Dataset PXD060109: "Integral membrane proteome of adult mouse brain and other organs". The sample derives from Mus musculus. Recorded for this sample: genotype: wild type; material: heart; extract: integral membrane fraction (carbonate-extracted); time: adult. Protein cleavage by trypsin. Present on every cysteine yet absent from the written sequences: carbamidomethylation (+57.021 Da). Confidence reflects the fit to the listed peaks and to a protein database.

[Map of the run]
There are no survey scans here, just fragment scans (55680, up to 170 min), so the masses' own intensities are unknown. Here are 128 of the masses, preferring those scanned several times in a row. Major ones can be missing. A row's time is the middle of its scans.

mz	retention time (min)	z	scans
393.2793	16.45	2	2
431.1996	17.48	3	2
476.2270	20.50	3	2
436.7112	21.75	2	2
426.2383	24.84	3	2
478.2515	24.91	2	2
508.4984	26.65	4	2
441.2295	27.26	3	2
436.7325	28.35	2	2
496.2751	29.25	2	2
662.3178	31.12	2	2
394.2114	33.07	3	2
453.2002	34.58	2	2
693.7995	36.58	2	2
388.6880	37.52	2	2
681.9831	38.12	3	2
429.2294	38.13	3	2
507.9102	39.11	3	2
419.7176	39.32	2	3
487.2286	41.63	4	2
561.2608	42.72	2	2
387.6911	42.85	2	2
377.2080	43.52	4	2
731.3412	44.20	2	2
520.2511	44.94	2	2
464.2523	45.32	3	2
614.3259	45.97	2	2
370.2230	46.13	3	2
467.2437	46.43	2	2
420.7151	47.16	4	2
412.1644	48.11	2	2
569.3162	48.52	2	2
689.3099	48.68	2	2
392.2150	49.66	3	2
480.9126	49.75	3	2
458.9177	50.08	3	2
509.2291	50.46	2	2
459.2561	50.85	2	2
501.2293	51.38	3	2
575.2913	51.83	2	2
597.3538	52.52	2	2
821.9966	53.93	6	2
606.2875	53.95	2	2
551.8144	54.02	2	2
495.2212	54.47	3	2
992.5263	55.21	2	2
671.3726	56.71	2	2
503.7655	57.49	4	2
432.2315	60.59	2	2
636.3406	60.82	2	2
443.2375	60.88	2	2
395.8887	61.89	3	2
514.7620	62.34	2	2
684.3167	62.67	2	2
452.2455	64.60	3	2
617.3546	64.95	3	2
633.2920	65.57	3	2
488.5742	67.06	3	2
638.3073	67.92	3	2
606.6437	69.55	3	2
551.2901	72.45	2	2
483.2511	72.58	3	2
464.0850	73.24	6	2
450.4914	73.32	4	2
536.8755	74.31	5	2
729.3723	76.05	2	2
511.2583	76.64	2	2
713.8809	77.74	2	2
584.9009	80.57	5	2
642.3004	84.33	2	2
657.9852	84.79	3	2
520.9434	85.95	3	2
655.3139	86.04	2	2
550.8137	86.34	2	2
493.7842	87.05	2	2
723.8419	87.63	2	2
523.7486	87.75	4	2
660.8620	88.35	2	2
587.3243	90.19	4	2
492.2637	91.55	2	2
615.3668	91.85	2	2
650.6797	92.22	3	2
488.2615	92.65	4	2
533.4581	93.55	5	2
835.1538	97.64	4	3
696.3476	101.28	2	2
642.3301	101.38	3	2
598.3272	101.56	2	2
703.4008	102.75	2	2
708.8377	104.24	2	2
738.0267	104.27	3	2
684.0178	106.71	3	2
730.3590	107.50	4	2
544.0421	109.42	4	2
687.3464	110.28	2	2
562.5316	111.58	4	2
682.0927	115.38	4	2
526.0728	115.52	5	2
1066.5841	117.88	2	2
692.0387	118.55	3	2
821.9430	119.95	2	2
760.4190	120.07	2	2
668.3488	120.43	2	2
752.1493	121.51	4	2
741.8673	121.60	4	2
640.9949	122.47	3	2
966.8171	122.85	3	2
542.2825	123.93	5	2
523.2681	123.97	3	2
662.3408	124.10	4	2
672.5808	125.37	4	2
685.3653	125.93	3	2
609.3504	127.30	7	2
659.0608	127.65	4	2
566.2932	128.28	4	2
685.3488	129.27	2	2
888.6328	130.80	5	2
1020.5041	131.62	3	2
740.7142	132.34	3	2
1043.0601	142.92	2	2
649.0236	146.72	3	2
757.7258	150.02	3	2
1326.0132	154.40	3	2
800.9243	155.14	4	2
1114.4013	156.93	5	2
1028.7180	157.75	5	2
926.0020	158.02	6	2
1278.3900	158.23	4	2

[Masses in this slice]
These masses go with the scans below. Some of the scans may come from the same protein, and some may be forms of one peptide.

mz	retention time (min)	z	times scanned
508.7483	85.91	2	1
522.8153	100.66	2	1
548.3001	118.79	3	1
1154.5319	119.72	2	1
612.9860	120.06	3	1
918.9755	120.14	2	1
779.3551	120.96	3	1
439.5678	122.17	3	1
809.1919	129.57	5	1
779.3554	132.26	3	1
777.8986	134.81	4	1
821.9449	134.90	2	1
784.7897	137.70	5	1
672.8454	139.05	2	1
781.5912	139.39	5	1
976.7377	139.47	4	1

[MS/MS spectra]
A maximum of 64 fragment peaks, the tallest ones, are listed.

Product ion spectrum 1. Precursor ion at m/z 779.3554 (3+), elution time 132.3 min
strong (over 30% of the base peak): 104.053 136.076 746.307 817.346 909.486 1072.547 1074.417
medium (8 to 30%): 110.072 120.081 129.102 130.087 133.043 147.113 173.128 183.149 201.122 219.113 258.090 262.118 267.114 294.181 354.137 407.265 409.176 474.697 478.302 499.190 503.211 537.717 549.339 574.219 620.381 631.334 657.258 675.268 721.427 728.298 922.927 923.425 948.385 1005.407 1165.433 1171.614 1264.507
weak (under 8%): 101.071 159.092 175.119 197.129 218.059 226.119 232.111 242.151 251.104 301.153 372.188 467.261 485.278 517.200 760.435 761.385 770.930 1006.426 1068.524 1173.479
Peptide call: [Formyl]-THSYGTAAMGCVYMGTAAALFK
Reliability: 50%
Other possibilities: T[Formyl]HSYGTAAMGCVYMGTAAALFK, 30%; THS[Formyl]YGTAAMGCVYMGTAAALFK, 5%
Protein: NADH dehydrogenase [ubiquinone] 1 alpha subcomplex subunit 11 (Ndufa11, Q9D8B4)
Annotation (top candidate):
- imm(M), 104.053
- imm(H), 110.072
- imm(F), 120.081
- y(1)-H2O, 129.102
- y(1)-NH3, 130.087
- imm(C(cam)), 133.043
- imm(Y), 136.076
- y(1), 147.113
- int. GC, 218.059
- int. SY, 251.104
- y(2), 294.181
- b(3), 354.137
- y(3), 407.265
- b(8)^2+, 409.176
- b(9)^2+, 474.697
- y(4), 478.302
- b(4)-H2O, 499.190
- b(10)^2+, 503.211
- b(4), 517.200
- y(5), 549.339
- b(5), 574.219
- y(6), 620.381
- b(6)-H2O, 657.258
- b(6), 675.268
- y(7), 721.427
- b(7)-H2O, 728.298
- b(7), 746.307
- y(8)-H2O, 760.435
- b(8), 817.346
- y(9), 909.486
- b(9), 948.385
- b(10), 1005.407
- y(10), 1072.547
- b(11), 1165.433
- y(11), 1171.614
- b(12), 1264.507

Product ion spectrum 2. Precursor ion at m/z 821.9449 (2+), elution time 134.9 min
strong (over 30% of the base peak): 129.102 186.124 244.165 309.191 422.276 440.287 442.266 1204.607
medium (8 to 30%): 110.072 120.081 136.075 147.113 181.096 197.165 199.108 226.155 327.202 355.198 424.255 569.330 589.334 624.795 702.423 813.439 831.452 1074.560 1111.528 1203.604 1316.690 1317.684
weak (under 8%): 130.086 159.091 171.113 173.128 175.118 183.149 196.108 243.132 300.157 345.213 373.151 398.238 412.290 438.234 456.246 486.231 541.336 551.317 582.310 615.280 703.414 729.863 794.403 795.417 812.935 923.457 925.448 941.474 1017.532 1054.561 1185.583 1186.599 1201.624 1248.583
Peptide call: [Formyl]-IGKLEGWELFPTPK
Reliability: 85%
Protein: NADH dehydrogenase [ubiquinone] 1 alpha subcomplex subunit 11 (Ndufa11, Q9D8B4)
Annotation:
- imm(F), 120.081
- y(1)-H2O, 129.102
- y(1)-NH3, 130.086
- y(1), 147.113
- imm(W), 159.091
- a(2), 171.113
- b(2)-H2O, 181.096
- int. GK, 186.124
- b(2), 199.108
- y(2)-H2O, 226.155
- int. LE, 243.132
- y(2), 244.165
- int. LEG, 300.157
- b(3)-H2O, 309.191
- b(3), 327.202
- y(3), 345.213
- int. EGW, 373.151
- a(4), 412.290
- b(4)-H2O, 422.276
- y(4)-H2O, 424.255
- b(4), 440.287
- y(4), 442.266
- int. LEGW, 486.231
- a(5), 541.336
- b(5)-H2O, 551.317
- b(5), 569.330
- y(5), 589.334
- y(6), 702.423
- p-H2O^2+, 812.935
- p-NH3^2+, 813.439
- b(8)-H2O, 923.457
- b(8), 941.474
- y(8), 1017.532
- b(9), 1054.561
- y(9), 1074.560
- y(10)-H2O, 1185.583
- b(10), 1201.624
- y(10), 1203.604
- y(10) isotope, 1204.607
- y(11), 1316.690
- y(11) isotope, 1317.684

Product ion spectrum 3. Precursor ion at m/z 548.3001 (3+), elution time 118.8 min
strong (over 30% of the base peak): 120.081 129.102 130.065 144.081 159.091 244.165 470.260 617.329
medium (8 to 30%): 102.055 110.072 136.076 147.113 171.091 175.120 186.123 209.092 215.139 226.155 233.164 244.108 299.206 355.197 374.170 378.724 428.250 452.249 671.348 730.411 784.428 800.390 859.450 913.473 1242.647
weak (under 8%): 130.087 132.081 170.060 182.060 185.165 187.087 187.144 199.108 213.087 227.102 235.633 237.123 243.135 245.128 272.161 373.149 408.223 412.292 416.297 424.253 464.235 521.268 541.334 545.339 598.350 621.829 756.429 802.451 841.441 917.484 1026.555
Peptide call: IGKLEGWELFPT[Formyl]PK
Reliability: 90%
Protein: NADH dehydrogenase [ubiquinone] 1 alpha subcomplex subunit 11 (Ndufa11, Q9D8B4)
Annotation:
- imm(E), 102.055
- imm(F), 120.081
- y(1)-H2O, 129.102
- y(1)-NH3, 130.087
- y(1), 147.113
- imm(W), 159.091
- int. GK, 186.123
- int. PT[Formyl]-CO, 199.108
- int. PT[Formyl]-H2O, 209.092
- int. LE-CO, 215.139
- y(2)-H2O, 226.155
- int. PT[Formyl], 227.102
- y(4)^2+, 235.633
- int. LE, 243.135
- int. GW, 244.108
- y(2), 244.165
- int. FP, 245.128
- b(3), 299.206
- y(3)-H2O, 355.197
- int. EGW, 373.149
- int. FPT[Formyl], 374.170
- b(4), 412.292
- int. GKLE, 428.250
- y(4)-H2O, 452.249
- y(4), 470.260
- b(5), 541.334
- b(6), 598.350
- y(5), 617.329
- y(6), 730.411
- b(7), 784.428
- y(7)-H2O, 841.441
- y(7), 859.450
- b(8), 913.473
- b(9), 1026.555

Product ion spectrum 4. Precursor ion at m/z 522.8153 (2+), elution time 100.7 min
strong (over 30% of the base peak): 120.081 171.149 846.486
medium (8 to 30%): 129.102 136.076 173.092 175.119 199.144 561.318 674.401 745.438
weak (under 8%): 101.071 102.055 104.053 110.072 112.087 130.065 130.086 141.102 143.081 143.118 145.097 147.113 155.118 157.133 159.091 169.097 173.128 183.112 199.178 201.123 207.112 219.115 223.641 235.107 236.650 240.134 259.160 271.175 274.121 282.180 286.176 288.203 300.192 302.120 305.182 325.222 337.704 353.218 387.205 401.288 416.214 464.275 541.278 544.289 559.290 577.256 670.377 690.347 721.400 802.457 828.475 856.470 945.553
Peptide call: VVTALCLLR
Reliability: 99%
Protein: Cytochrome P450 4B1 (Cyp4b1, Q64462)
Annotation:
- imm(R-NH3), 112.087
- int. TA-CO, 145.097
- a(2), 171.149
- int. TA, 173.092
- int. VT-CO, 173.128
- y(1), 175.119
- int. VT-H2O, 183.112
- b(2), 199.144
- int. VT, 201.123
- y(2)-NH3, 271.175
- int. LC, 274.121
- b(3)-H2O, 282.180
- int. TAL, 286.176
- y(2), 288.203
- b(3), 300.192
- y(5)^2+, 337.704
- b(4)-H2O, 353.218
- int. LCL, 387.205
- y(3), 401.288
- y(8)-H2O^2+, 464.275
- y(4)-NH3, 544.289
- y(4), 561.318
- y(5), 674.401
- y(6), 745.438
- y(7)-H2O, 828.475
- y(7), 846.486
- y(8), 945.553

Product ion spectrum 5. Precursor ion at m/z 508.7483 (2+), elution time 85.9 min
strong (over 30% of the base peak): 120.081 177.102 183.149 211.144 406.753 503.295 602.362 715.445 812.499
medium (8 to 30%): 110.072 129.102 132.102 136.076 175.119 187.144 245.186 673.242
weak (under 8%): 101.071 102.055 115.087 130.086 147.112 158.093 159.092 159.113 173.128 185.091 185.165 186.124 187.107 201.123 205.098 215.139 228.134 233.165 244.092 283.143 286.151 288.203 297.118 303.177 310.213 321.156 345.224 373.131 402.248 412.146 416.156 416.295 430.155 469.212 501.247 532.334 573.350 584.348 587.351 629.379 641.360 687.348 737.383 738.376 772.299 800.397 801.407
Peptide call: unknown
Seems to contain ions of: GFPLVTVQR [z=2] - y(1) 175.119, b(2) 205.098, y(2) 303.177, y(3) 402.248, y(4) 503.295, y(5) 602.362, y(6) 715.445, y(7) 812.499

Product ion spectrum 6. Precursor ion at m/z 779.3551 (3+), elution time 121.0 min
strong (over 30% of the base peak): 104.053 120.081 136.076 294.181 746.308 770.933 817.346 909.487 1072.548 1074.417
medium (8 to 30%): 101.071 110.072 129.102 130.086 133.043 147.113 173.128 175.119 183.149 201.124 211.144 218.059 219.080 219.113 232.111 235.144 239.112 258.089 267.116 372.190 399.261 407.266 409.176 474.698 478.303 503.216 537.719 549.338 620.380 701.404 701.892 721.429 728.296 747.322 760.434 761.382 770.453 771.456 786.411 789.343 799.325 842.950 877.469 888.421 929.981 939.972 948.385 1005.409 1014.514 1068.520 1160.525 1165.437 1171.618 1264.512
Peptide call: THS[Formyl]YGTAAMGCVYMGTAAALFK
Reliability: 50%
Other possibilities: THSYGT[Formyl]AAMGCVYMGTAAALFK, 30%; [Formyl]-THSYGTAAMGCVYMGTAAALFK, 5%
Protein: NADH dehydrogenase [ubiquinone] 1 alpha subcomplex subunit 11 (Ndufa11, Q9D8B4)
Annotation (top candidate):
- imm(M), 104.053
- imm(H), 110.072
- imm(F), 120.081
- y(1)-H2O, 129.102
- y(1)-NH3, 130.086
- imm(C(cam)), 133.043
- imm(Y), 136.076
- y(1), 147.113
- int. GC, 218.059
- b(2), 239.112
- y(2), 294.181
- y(3), 407.266
- b(8)^2+, 409.176
- b(9)^2+, 474.698
- y(4), 478.303
- b(10)^2+, 503.216
- y(5), 549.338
- y(6), 620.380
- y(7), 721.429
- b(7)-H2O, 728.296
- b(7), 746.308
- y(8)-H2O, 760.434
- b(8)-H2O, 799.325
- b(8), 817.346
- y(9), 909.487
- b(9), 948.385
- b(10), 1005.409
- y(10), 1072.548
- b(11), 1165.437
- y(11), 1171.618
- b(12), 1264.512

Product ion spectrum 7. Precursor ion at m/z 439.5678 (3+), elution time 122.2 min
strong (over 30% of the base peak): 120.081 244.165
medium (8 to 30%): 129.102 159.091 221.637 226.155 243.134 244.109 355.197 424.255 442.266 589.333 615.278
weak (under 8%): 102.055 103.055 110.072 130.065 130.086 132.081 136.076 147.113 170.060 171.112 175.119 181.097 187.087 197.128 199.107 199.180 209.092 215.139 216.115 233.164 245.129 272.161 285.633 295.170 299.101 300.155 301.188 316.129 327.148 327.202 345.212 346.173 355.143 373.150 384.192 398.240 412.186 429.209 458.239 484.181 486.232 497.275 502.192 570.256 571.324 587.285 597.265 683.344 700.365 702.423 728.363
Relative to scan 2, this peptide measures about 326.19 Da lighter. Shared peaks include scan 2's y(1), y(2), y(3), y(4), y(5) and y(6). Moved by the same mass: scan 2's b(5) to 243.134 (b(2) here), b(8) to 615.278 (b(5) here), b(9) to 728.363 (b(6) here).
Peptide call: LEGWELFPTPK
Reliability: 99%
Protein: NADH dehydrogenase [ubiquinone] 1 alpha subcomplex subunit 11 (Ndufa11, Q9D8B4)
Annotation:
- imm(E), 102.055
- imm(F), 120.081
- y(1)-H2O, 129.102
- y(1)-NH3, 130.086
- y(1), 147.113
- imm(W), 159.091
- int. PT-CO, 171.112
- int. PT-H2O, 181.097
- int. PT, 199.107
- a(2), 215.139
- int. GW-CO, 216.115
- y(4)^2+, 221.637
- y(2)-H2O, 226.155
- b(2), 243.134
- int. GW, 244.109
- y(2), 244.165
- int. FP, 245.129
- a(3), 272.161
- y(5)^2+, 295.170
- b(3), 300.155
- int. WE, 316.129
- y(3)-H2O, 327.202
- y(3), 345.212
- int. FPT, 346.173
- int. EGW-H2O, 355.143
- int. EGW, 373.150
- y(4)-H2O, 424.255
- y(4), 442.266
- a(4), 458.239
- b(4), 486.232
- int. EGWE, 502.192
- y(5)-H2O, 571.324
- a(5), 587.285
- y(5), 589.333
- b(5)-H2O, 597.265
- b(5), 615.278
- a(6), 700.365
- y(6), 702.423
- b(6), 728.363

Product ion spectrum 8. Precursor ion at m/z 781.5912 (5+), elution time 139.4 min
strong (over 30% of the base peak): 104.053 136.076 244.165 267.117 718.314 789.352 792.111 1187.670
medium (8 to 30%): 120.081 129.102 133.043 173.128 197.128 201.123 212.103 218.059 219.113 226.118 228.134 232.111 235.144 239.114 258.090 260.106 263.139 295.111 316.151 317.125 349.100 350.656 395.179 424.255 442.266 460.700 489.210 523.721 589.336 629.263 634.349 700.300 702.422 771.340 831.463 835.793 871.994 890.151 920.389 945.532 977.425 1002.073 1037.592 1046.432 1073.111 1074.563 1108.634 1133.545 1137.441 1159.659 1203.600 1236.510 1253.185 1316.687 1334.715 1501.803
Compared with scan 7, the neutral mass is about 2587.24 Da heavier. Recurring here: that scan's y(2), y(4), y(5) and y(6).
Peptide call: THSYGTAAMGCVYMGTAAALFKIGKLEGWELFPTPK
Reliability: 99%
Protein: NADH dehydrogenase [ubiquinone] 1 alpha subcomplex subunit 11 (Ndufa11, Q9D8B4)
Annotation:
- imm(M), 104.053
- imm(F), 120.081
- y(1)-H2O, 129.102
- imm(C(cam)), 133.043
- imm(Y), 136.076
- int. GC, 218.059
- int. CV-CO, 232.111
- int. VY-CO, 235.144
- b(2), 239.114
- y(2), 244.165
- int. CV, 260.106
- int. VY, 263.139
- int. YM-CO, 267.117
- int. YM, 295.111
- int. GCV, 317.125
- int. MGC, 349.100
- b(7)-H2O^2+, 350.656
- b(8)^2+, 395.179
- y(4)-H2O, 424.255
- y(4), 442.266
- b(9)^2+, 460.700
- b(4), 489.210
- y(5), 589.336
- b(6)-H2O, 629.263
- b(13)^2+, 700.300
- y(6), 702.422
- b(7), 718.314
- b(8)-H2O, 771.340
- b(8), 789.352
- y(22)^3+, 792.111
- y(7), 831.463
- y(23)^3+, 835.793
- y(15)^2+, 871.994
- y(24)^3+, 890.151
- b(9), 920.389
- y(16)^2+, 945.532
- b(10), 977.425
- y(17)^2+, 1002.073
- y(18)^2+, 1037.592
- y(19)^2+, 1073.111
- y(9), 1074.563
- y(20)^2+, 1108.634
- b(11), 1137.441
- y(22)^2+, 1187.670
- y(10), 1203.600
- b(12), 1236.510
- y(23)^2+, 1253.185
- y(11), 1316.687
- y(24)^2+, 1334.715
- y(13), 1501.803

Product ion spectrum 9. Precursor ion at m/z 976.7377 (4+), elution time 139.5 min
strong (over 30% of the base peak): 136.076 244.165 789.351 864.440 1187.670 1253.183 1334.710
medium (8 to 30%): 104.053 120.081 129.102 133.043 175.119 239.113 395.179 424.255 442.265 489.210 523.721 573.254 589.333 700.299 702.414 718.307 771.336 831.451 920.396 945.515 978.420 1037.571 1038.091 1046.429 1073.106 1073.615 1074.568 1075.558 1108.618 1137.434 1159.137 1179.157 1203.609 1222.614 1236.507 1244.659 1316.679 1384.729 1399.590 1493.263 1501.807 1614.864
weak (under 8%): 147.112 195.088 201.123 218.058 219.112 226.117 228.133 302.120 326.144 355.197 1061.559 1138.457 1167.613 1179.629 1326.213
The same neutral mass as scan 8, at another charge and at about the same time. Shared peaks include that scan's y(13), y(16)^2+, y(18)^2+, y(19)^2+, y(20)^2+, y(22)^2+, y(23)^2+ and y(24)^2+.
Peptide call: THSYGTAAMGCVYMGTAAALFKIGKLEGWELFPTPK
Reliability: 99%
Protein: NADH dehydrogenase [ubiquinone] 1 alpha subcomplex subunit 11 (Ndufa11, Q9D8B4)
Annotation:
- imm(M), 104.053
- imm(F), 120.081
- y(1)-H2O, 129.102
- imm(C(cam)), 133.043
- imm(Y), 136.076
- y(1), 147.112
- int. GC, 218.058
- b(2), 239.113
- y(2), 244.165
- b(3), 326.144
- b(8)^2+, 395.179
- y(4)-H2O, 424.255
- y(4), 442.265
- b(4), 489.210
- y(5), 589.333
- b(13)^2+, 700.299
- y(6), 702.414
- b(7), 718.307
- b(8)-H2O, 771.336
- b(8), 789.351
- y(7), 831.451
- b(9), 920.396
- y(16)^2+, 945.515
- y(18)^2+, 1037.571
- y(19)^2+, 1073.106
- y(19)^2+ isotope, 1073.615
- y(9), 1074.568
- y(20)^2+, 1108.618
- b(11), 1137.434
- y(21)^2+, 1159.137
- y(22)-NH3^2+, 1179.157
- y(22)^2+, 1187.670
- y(10), 1203.609
- y(34)^3+, 1222.614
- b(12), 1236.507
- y(23)-NH3^2+, 1244.659
- y(23)^2+, 1253.183
- y(11), 1316.679
- y(24)-NH3^2+, 1326.213
- y(24)^2+, 1334.710
- b(13), 1399.590
- y(13), 1501.807
- y(14), 1614.864

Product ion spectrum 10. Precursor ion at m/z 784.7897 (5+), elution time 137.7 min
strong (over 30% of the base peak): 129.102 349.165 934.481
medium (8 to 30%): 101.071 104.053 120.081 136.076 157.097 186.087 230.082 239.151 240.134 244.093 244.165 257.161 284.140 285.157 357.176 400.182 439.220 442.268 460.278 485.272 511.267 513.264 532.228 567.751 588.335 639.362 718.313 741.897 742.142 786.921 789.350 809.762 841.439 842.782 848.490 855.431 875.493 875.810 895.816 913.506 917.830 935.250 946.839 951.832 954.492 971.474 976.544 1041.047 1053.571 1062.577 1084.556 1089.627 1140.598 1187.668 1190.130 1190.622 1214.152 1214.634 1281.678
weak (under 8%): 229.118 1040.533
Peptide call: THSYGTAAM[Oxidation]GCVYMGTAAALFKIGKLEGWELFPTPK
Reliability: 30%
Other possibilities: THSYGTAAMGCVYM[Oxidation]GTAAALFKIGKLEGWELFPTPK, 30%
Protein: NADH dehydrogenase [ubiquinone] 1 alpha subcomplex subunit 11 (Ndufa11, Q9D8B4), if the peptide is right
Annotation (top candidate):
- imm(M), 104.053
- imm(F), 120.081
- y(1)-H2O, 129.102
- imm(Y), 136.076
- y(2), 244.165
- y(4), 442.268
- b(7), 718.313
- b(8), 789.350
- y(22)^2+, 1187.668
Probably mixed in: VAM[Oxidation]QDATAQMAMLQFISSGLPK [z=3] - y(6) 588.335, y(8) 848.490, y(9) 976.544, y(10) 1089.627

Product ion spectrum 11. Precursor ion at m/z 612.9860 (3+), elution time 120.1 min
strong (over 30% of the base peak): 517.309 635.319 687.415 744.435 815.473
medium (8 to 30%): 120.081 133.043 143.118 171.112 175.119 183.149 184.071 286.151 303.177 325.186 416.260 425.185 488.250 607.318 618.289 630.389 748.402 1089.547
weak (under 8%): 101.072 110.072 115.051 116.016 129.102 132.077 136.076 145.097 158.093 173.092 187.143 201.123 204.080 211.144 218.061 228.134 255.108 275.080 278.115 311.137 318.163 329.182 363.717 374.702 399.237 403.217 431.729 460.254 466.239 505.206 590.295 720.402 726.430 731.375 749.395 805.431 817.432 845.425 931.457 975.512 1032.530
Peptide call: PLNYFIGGCAGGLTLGAR
Reliability: 99%
Protein: NADH dehydrogenase [ubiquinone] 1 alpha subcomplex subunit 11 (Ndufa11, Q9D8B4)
Annotation:
- int. GG, 115.051
- imm(F), 120.081
- imm(C(cam)), 133.043
- imm(Y), 136.076
- int. IG-CO, 143.118
- y(1)-NH3, 158.093
- int. IG, 171.112
- y(1), 175.119
- a(2), 183.149
- b(2), 211.144
- int. GC, 218.061
- int. LN, 228.134
- int. GGC, 275.080
- int. NY, 278.115
- y(3)-NH3, 286.151
- y(3), 303.177
- int. YF, 311.137
- b(3), 325.186
- int. GGLT, 329.182
- y(8)-H2O^2+, 363.717
- y(4)-NH3, 399.237
- y(4), 416.260
- int. NYF, 425.185
- a(4), 460.254
- b(4), 488.250
- y(5), 517.309
- b(5)-NH3, 618.289
- y(6), 630.389
- b(5), 635.319
- y(7), 687.415
- a(6), 720.402
- y(8)-H2O, 726.430
- b(6)-NH3, 731.375
- y(8), 744.435
- b(6), 748.402
- b(7), 805.431
- y(9), 815.473
- b(8)-NH3, 845.425
- y(10), 975.512
- y(11), 1032.530
- y(12), 1089.547

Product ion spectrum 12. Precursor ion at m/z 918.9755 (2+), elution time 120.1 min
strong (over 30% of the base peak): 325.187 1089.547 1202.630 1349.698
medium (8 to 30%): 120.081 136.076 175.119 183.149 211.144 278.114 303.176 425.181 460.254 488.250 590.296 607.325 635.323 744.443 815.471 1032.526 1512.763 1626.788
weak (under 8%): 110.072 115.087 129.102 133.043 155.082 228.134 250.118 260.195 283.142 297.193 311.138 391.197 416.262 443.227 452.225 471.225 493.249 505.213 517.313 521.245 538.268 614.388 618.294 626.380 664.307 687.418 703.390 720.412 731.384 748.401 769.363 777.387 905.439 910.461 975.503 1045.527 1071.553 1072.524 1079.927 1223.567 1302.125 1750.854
Same neutral mass as scan 11, in a different charge state and at about the same time. Shared peaks include that scan's y(4), y(5), y(7), y(8), y(9), y(10), y(11) and y(12).
Peptide call: PLNYFIGGCAGGLTLGAR
Reliability: 99%
Protein: NADH dehydrogenase [ubiquinone] 1 alpha subcomplex subunit 11 (Ndufa11, Q9D8B4)
Annotation:
- imm(F), 120.081
- imm(C(cam)), 133.043
- imm(Y), 136.076
- y(1), 175.119
- a(2), 183.149
- b(2), 211.144
- int. LN, 228.134
- int. NY-CO, 250.118
- int. NY, 278.114
- int. YF-CO, 283.142
- a(3), 297.193
- y(3), 303.176
- int. YF, 311.138
- b(3), 325.187
- int. LNY, 391.197
- y(4), 416.262
- int. NYF, 425.181
- a(4), 460.254
- b(4)-NH3, 471.225
- b(4), 488.250
- y(5), 517.313
- int. LNYF, 538.268
- a(5), 607.325
- b(5)-NH3, 618.294
- b(5), 635.323
- y(7), 687.418
- a(6), 720.412
- y(8), 744.443
- b(6), 748.401
- y(9), 815.471
- p-NH3^2+, 910.461
- y(10), 975.503
- y(11), 1032.526
- y(12)-NH3, 1072.524
- y(12), 1089.547
- y(13), 1202.630
- y(14), 1349.698
- y(15), 1512.763

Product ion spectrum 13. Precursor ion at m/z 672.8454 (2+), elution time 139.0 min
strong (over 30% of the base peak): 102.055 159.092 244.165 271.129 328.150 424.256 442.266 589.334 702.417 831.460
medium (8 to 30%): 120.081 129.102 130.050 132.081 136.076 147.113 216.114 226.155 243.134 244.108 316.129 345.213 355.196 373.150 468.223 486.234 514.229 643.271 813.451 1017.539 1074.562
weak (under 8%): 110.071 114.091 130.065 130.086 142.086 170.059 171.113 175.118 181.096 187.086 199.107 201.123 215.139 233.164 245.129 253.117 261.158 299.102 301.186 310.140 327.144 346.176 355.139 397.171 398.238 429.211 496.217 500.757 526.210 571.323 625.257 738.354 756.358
Compared with scan 7, this peptide measures about 27.99 Da heavier. Shared peaks include scan 7's y(1), y(2), y(3), y(4), y(5) and y(6). Shifted by that mass: that scan's b(2) to 271.129, b(3) to 328.150, b(4) to 514.229, b(5) to 643.271, b(6) to 756.358.
Peptide call: [Formyl]-LEGWELFPTPK
Reliability: 85%
Protein: NADH dehydrogenase [ubiquinone] 1 alpha subcomplex subunit 11 (Ndufa11, Q9D8B4)
Annotation:
- imm(E), 102.055
- a(1), 114.091
- imm(F), 120.081
- y(1)-H2O, 129.102
- y(1)-NH3, 130.086
- b(1), 142.086
- y(1), 147.113
- imm(W), 159.092
- int. PT-CO, 171.113
- int. PT-H2O, 181.096
- int. PT, 199.107
- int. GW-CO, 216.114
- y(2)-H2O, 226.155
- int. LF-CO, 233.164
- a(2), 243.134
- int. GW, 244.108
- y(2), 244.165
- int. FP, 245.129
- b(2)-H2O, 253.117
- int. LF, 261.158
- b(2), 271.129
- b(3)-H2O, 310.140
- int. WE, 316.129
- b(3), 328.150
- y(3), 345.213
- int. FPT, 346.176
- int. EGW-H2O, 355.139
- int. EGW, 373.150
- y(4)-H2O, 424.256
- int. WEL, 429.211
- y(4), 442.266
- a(4), 486.234
- b(4)-H2O, 496.217
- y(8)-NH3^2+, 500.757
- b(4), 514.229
- y(5)-H2O, 571.323
- y(5), 589.334
- b(5)-H2O, 625.257
- b(5), 643.271
- y(6), 702.417
- b(6), 756.358
- y(7)-H2O, 813.451
- y(7), 831.460
- y(8), 1017.539
- y(9), 1074.562

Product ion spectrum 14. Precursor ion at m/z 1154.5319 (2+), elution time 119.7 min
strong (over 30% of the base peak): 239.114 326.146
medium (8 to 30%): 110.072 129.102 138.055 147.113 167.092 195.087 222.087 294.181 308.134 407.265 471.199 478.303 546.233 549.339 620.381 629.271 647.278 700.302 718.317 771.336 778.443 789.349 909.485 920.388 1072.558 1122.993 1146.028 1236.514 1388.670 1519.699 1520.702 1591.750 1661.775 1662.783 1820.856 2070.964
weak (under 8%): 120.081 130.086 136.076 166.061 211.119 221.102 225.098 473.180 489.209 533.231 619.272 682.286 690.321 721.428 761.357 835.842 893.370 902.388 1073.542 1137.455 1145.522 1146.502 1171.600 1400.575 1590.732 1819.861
Against scan 8, the neutral mass is about 1595.87 Da lighter. Shared peaks include that scan's b(2), b(4), b(7), b(8), b(9), b(11), b(12) and b(13)^2+.
Peptide call: THSYGTAAMGCVYMGTAAALFK
Reliability: 99%
Protein: NADH dehydrogenase [ubiquinone] 1 alpha subcomplex subunit 11 (Ndufa11, Q9D8B4)
Annotation:
- imm(H), 110.072
- imm(F), 120.081
- y(1)-H2O, 129.102
- y(1)-NH3, 130.086
- imm(Y), 136.076
- y(1), 147.113
- a(2), 211.119
- b(2)-H2O, 221.102
- int. HS, 225.098
- b(2), 239.114
- y(2), 294.181
- b(3)-H2O, 308.134
- b(3), 326.146
- y(3), 407.265
- b(4)-H2O, 471.199
- y(4), 478.303
- b(4), 489.209
- b(5), 546.233
- y(5), 549.339
- y(6), 620.381
- b(6)-H2O, 629.271
- b(6), 647.278
- a(7), 690.321
- b(13)^2+, 700.302
- b(7), 718.317
- y(7), 721.428
- a(8), 761.357
- b(8)-H2O, 771.336
- y(8), 778.443
- b(8), 789.349
- b(16)-H2O^2+, 835.842
- b(9)-H2O, 902.388
- y(9), 909.485
- b(9), 920.388
- y(10), 1072.558
- b(11), 1137.455
- p-H2O^2+, 1145.522
- p-NH3^2+, 1146.028
- y(11), 1171.600
- b(12), 1236.514
- y(13), 1388.670
- y(14), 1519.699
- y(14) isotope, 1520.702
- y(15), 1590.732
- y(16), 1661.775
- y(16) isotope, 1662.783
- y(18), 1819.861
- y(18) isotope, 1820.856

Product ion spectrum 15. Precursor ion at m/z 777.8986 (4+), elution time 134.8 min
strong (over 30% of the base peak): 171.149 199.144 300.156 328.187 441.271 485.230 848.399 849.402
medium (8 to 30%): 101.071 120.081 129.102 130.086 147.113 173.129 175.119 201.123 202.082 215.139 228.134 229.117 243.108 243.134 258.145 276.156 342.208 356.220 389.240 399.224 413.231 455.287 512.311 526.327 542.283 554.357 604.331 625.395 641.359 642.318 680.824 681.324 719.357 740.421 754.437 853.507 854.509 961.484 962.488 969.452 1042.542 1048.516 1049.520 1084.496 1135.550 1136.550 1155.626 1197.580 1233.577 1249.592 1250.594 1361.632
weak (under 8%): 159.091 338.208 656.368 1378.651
Peptide call: GDITKLEVDAIVNAANSSLLGGGGVDGCIHR
Reliability: 60%
Protein: ADP-ribose glycohydrolase MACROD1 (Macrod1, Q922B1), if the peptide is right
Annotation:
- y(1), 175.119
- b(5)^2+, 258.145
- y(5), 642.318
- b(10), 1042.542
- y(11), 1084.496
- b(11), 1155.626
- y(12), 1197.580

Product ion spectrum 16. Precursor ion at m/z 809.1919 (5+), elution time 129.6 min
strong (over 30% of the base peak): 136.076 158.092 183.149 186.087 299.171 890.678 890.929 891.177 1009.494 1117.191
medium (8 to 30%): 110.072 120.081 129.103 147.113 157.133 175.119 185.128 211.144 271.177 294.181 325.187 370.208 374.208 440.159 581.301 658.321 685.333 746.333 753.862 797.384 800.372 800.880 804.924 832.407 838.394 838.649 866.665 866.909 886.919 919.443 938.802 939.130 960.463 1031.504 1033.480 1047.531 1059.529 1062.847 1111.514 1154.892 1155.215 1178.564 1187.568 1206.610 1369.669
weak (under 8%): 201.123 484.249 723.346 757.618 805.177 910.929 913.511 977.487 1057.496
Peptide call: no reliable match

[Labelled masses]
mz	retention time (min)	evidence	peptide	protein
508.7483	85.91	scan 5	unknown	-
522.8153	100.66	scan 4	VVTALCLLR	Cyp4b1
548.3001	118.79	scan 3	IGKLEGWELFPT[Formyl]PK	Ndufa11
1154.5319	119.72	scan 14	THSYGTAAMGCVYMGTAAALFK	Ndufa11
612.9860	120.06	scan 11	PLNYFIGGCAGGLTLGAR	Ndufa11
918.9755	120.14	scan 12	PLNYFIGGCAGGLTLGAR	Ndufa11
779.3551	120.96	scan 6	THS[Formyl]YGTAAMGCVYMGTAAALFK (site uncertain)	Ndufa11
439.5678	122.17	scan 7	LEGWELFPTPK	Ndufa11
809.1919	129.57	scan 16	unknown	-
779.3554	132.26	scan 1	[Formyl]-THSYGTAAMGCVYMGTAAALFK (site uncertain)	Ndufa11
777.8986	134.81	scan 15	GDITKLEVDAIVNAANSSLLGGGGVDGCIHR (uncertain)	Macrod1, if the peptide is right
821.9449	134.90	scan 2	[Formyl]-IGKLEGWELFPTPK	Ndufa11
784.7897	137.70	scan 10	THSYGTAAM[Oxidation]GCVYMGTAAALFKIGKLEGWELFPTPK (only a guess)	Ndufa11, if the peptide is right
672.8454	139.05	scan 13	[Formyl]-LEGWELFPTPK	Ndufa11
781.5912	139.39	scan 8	THSYGTAAMGCVYMGTAAALFKIGKLEGWELFPTPK	Ndufa11
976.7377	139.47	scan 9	THSYGTAAMGCVYMGTAAALFKIGKLEGWELFPTPK	Ndufa11

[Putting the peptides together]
- Scans 1, 2, 3, 6, 7, 8, 9, 11, 12, 13 and 14: 5 peptides of NADH dehydrogenase [ubiquinone] 1 alpha subcomplex subunit 11 (Ndufa11, Q9D8B4). These scans cover residues 87-140 of its 141 residues. Scan 10 may belong here too.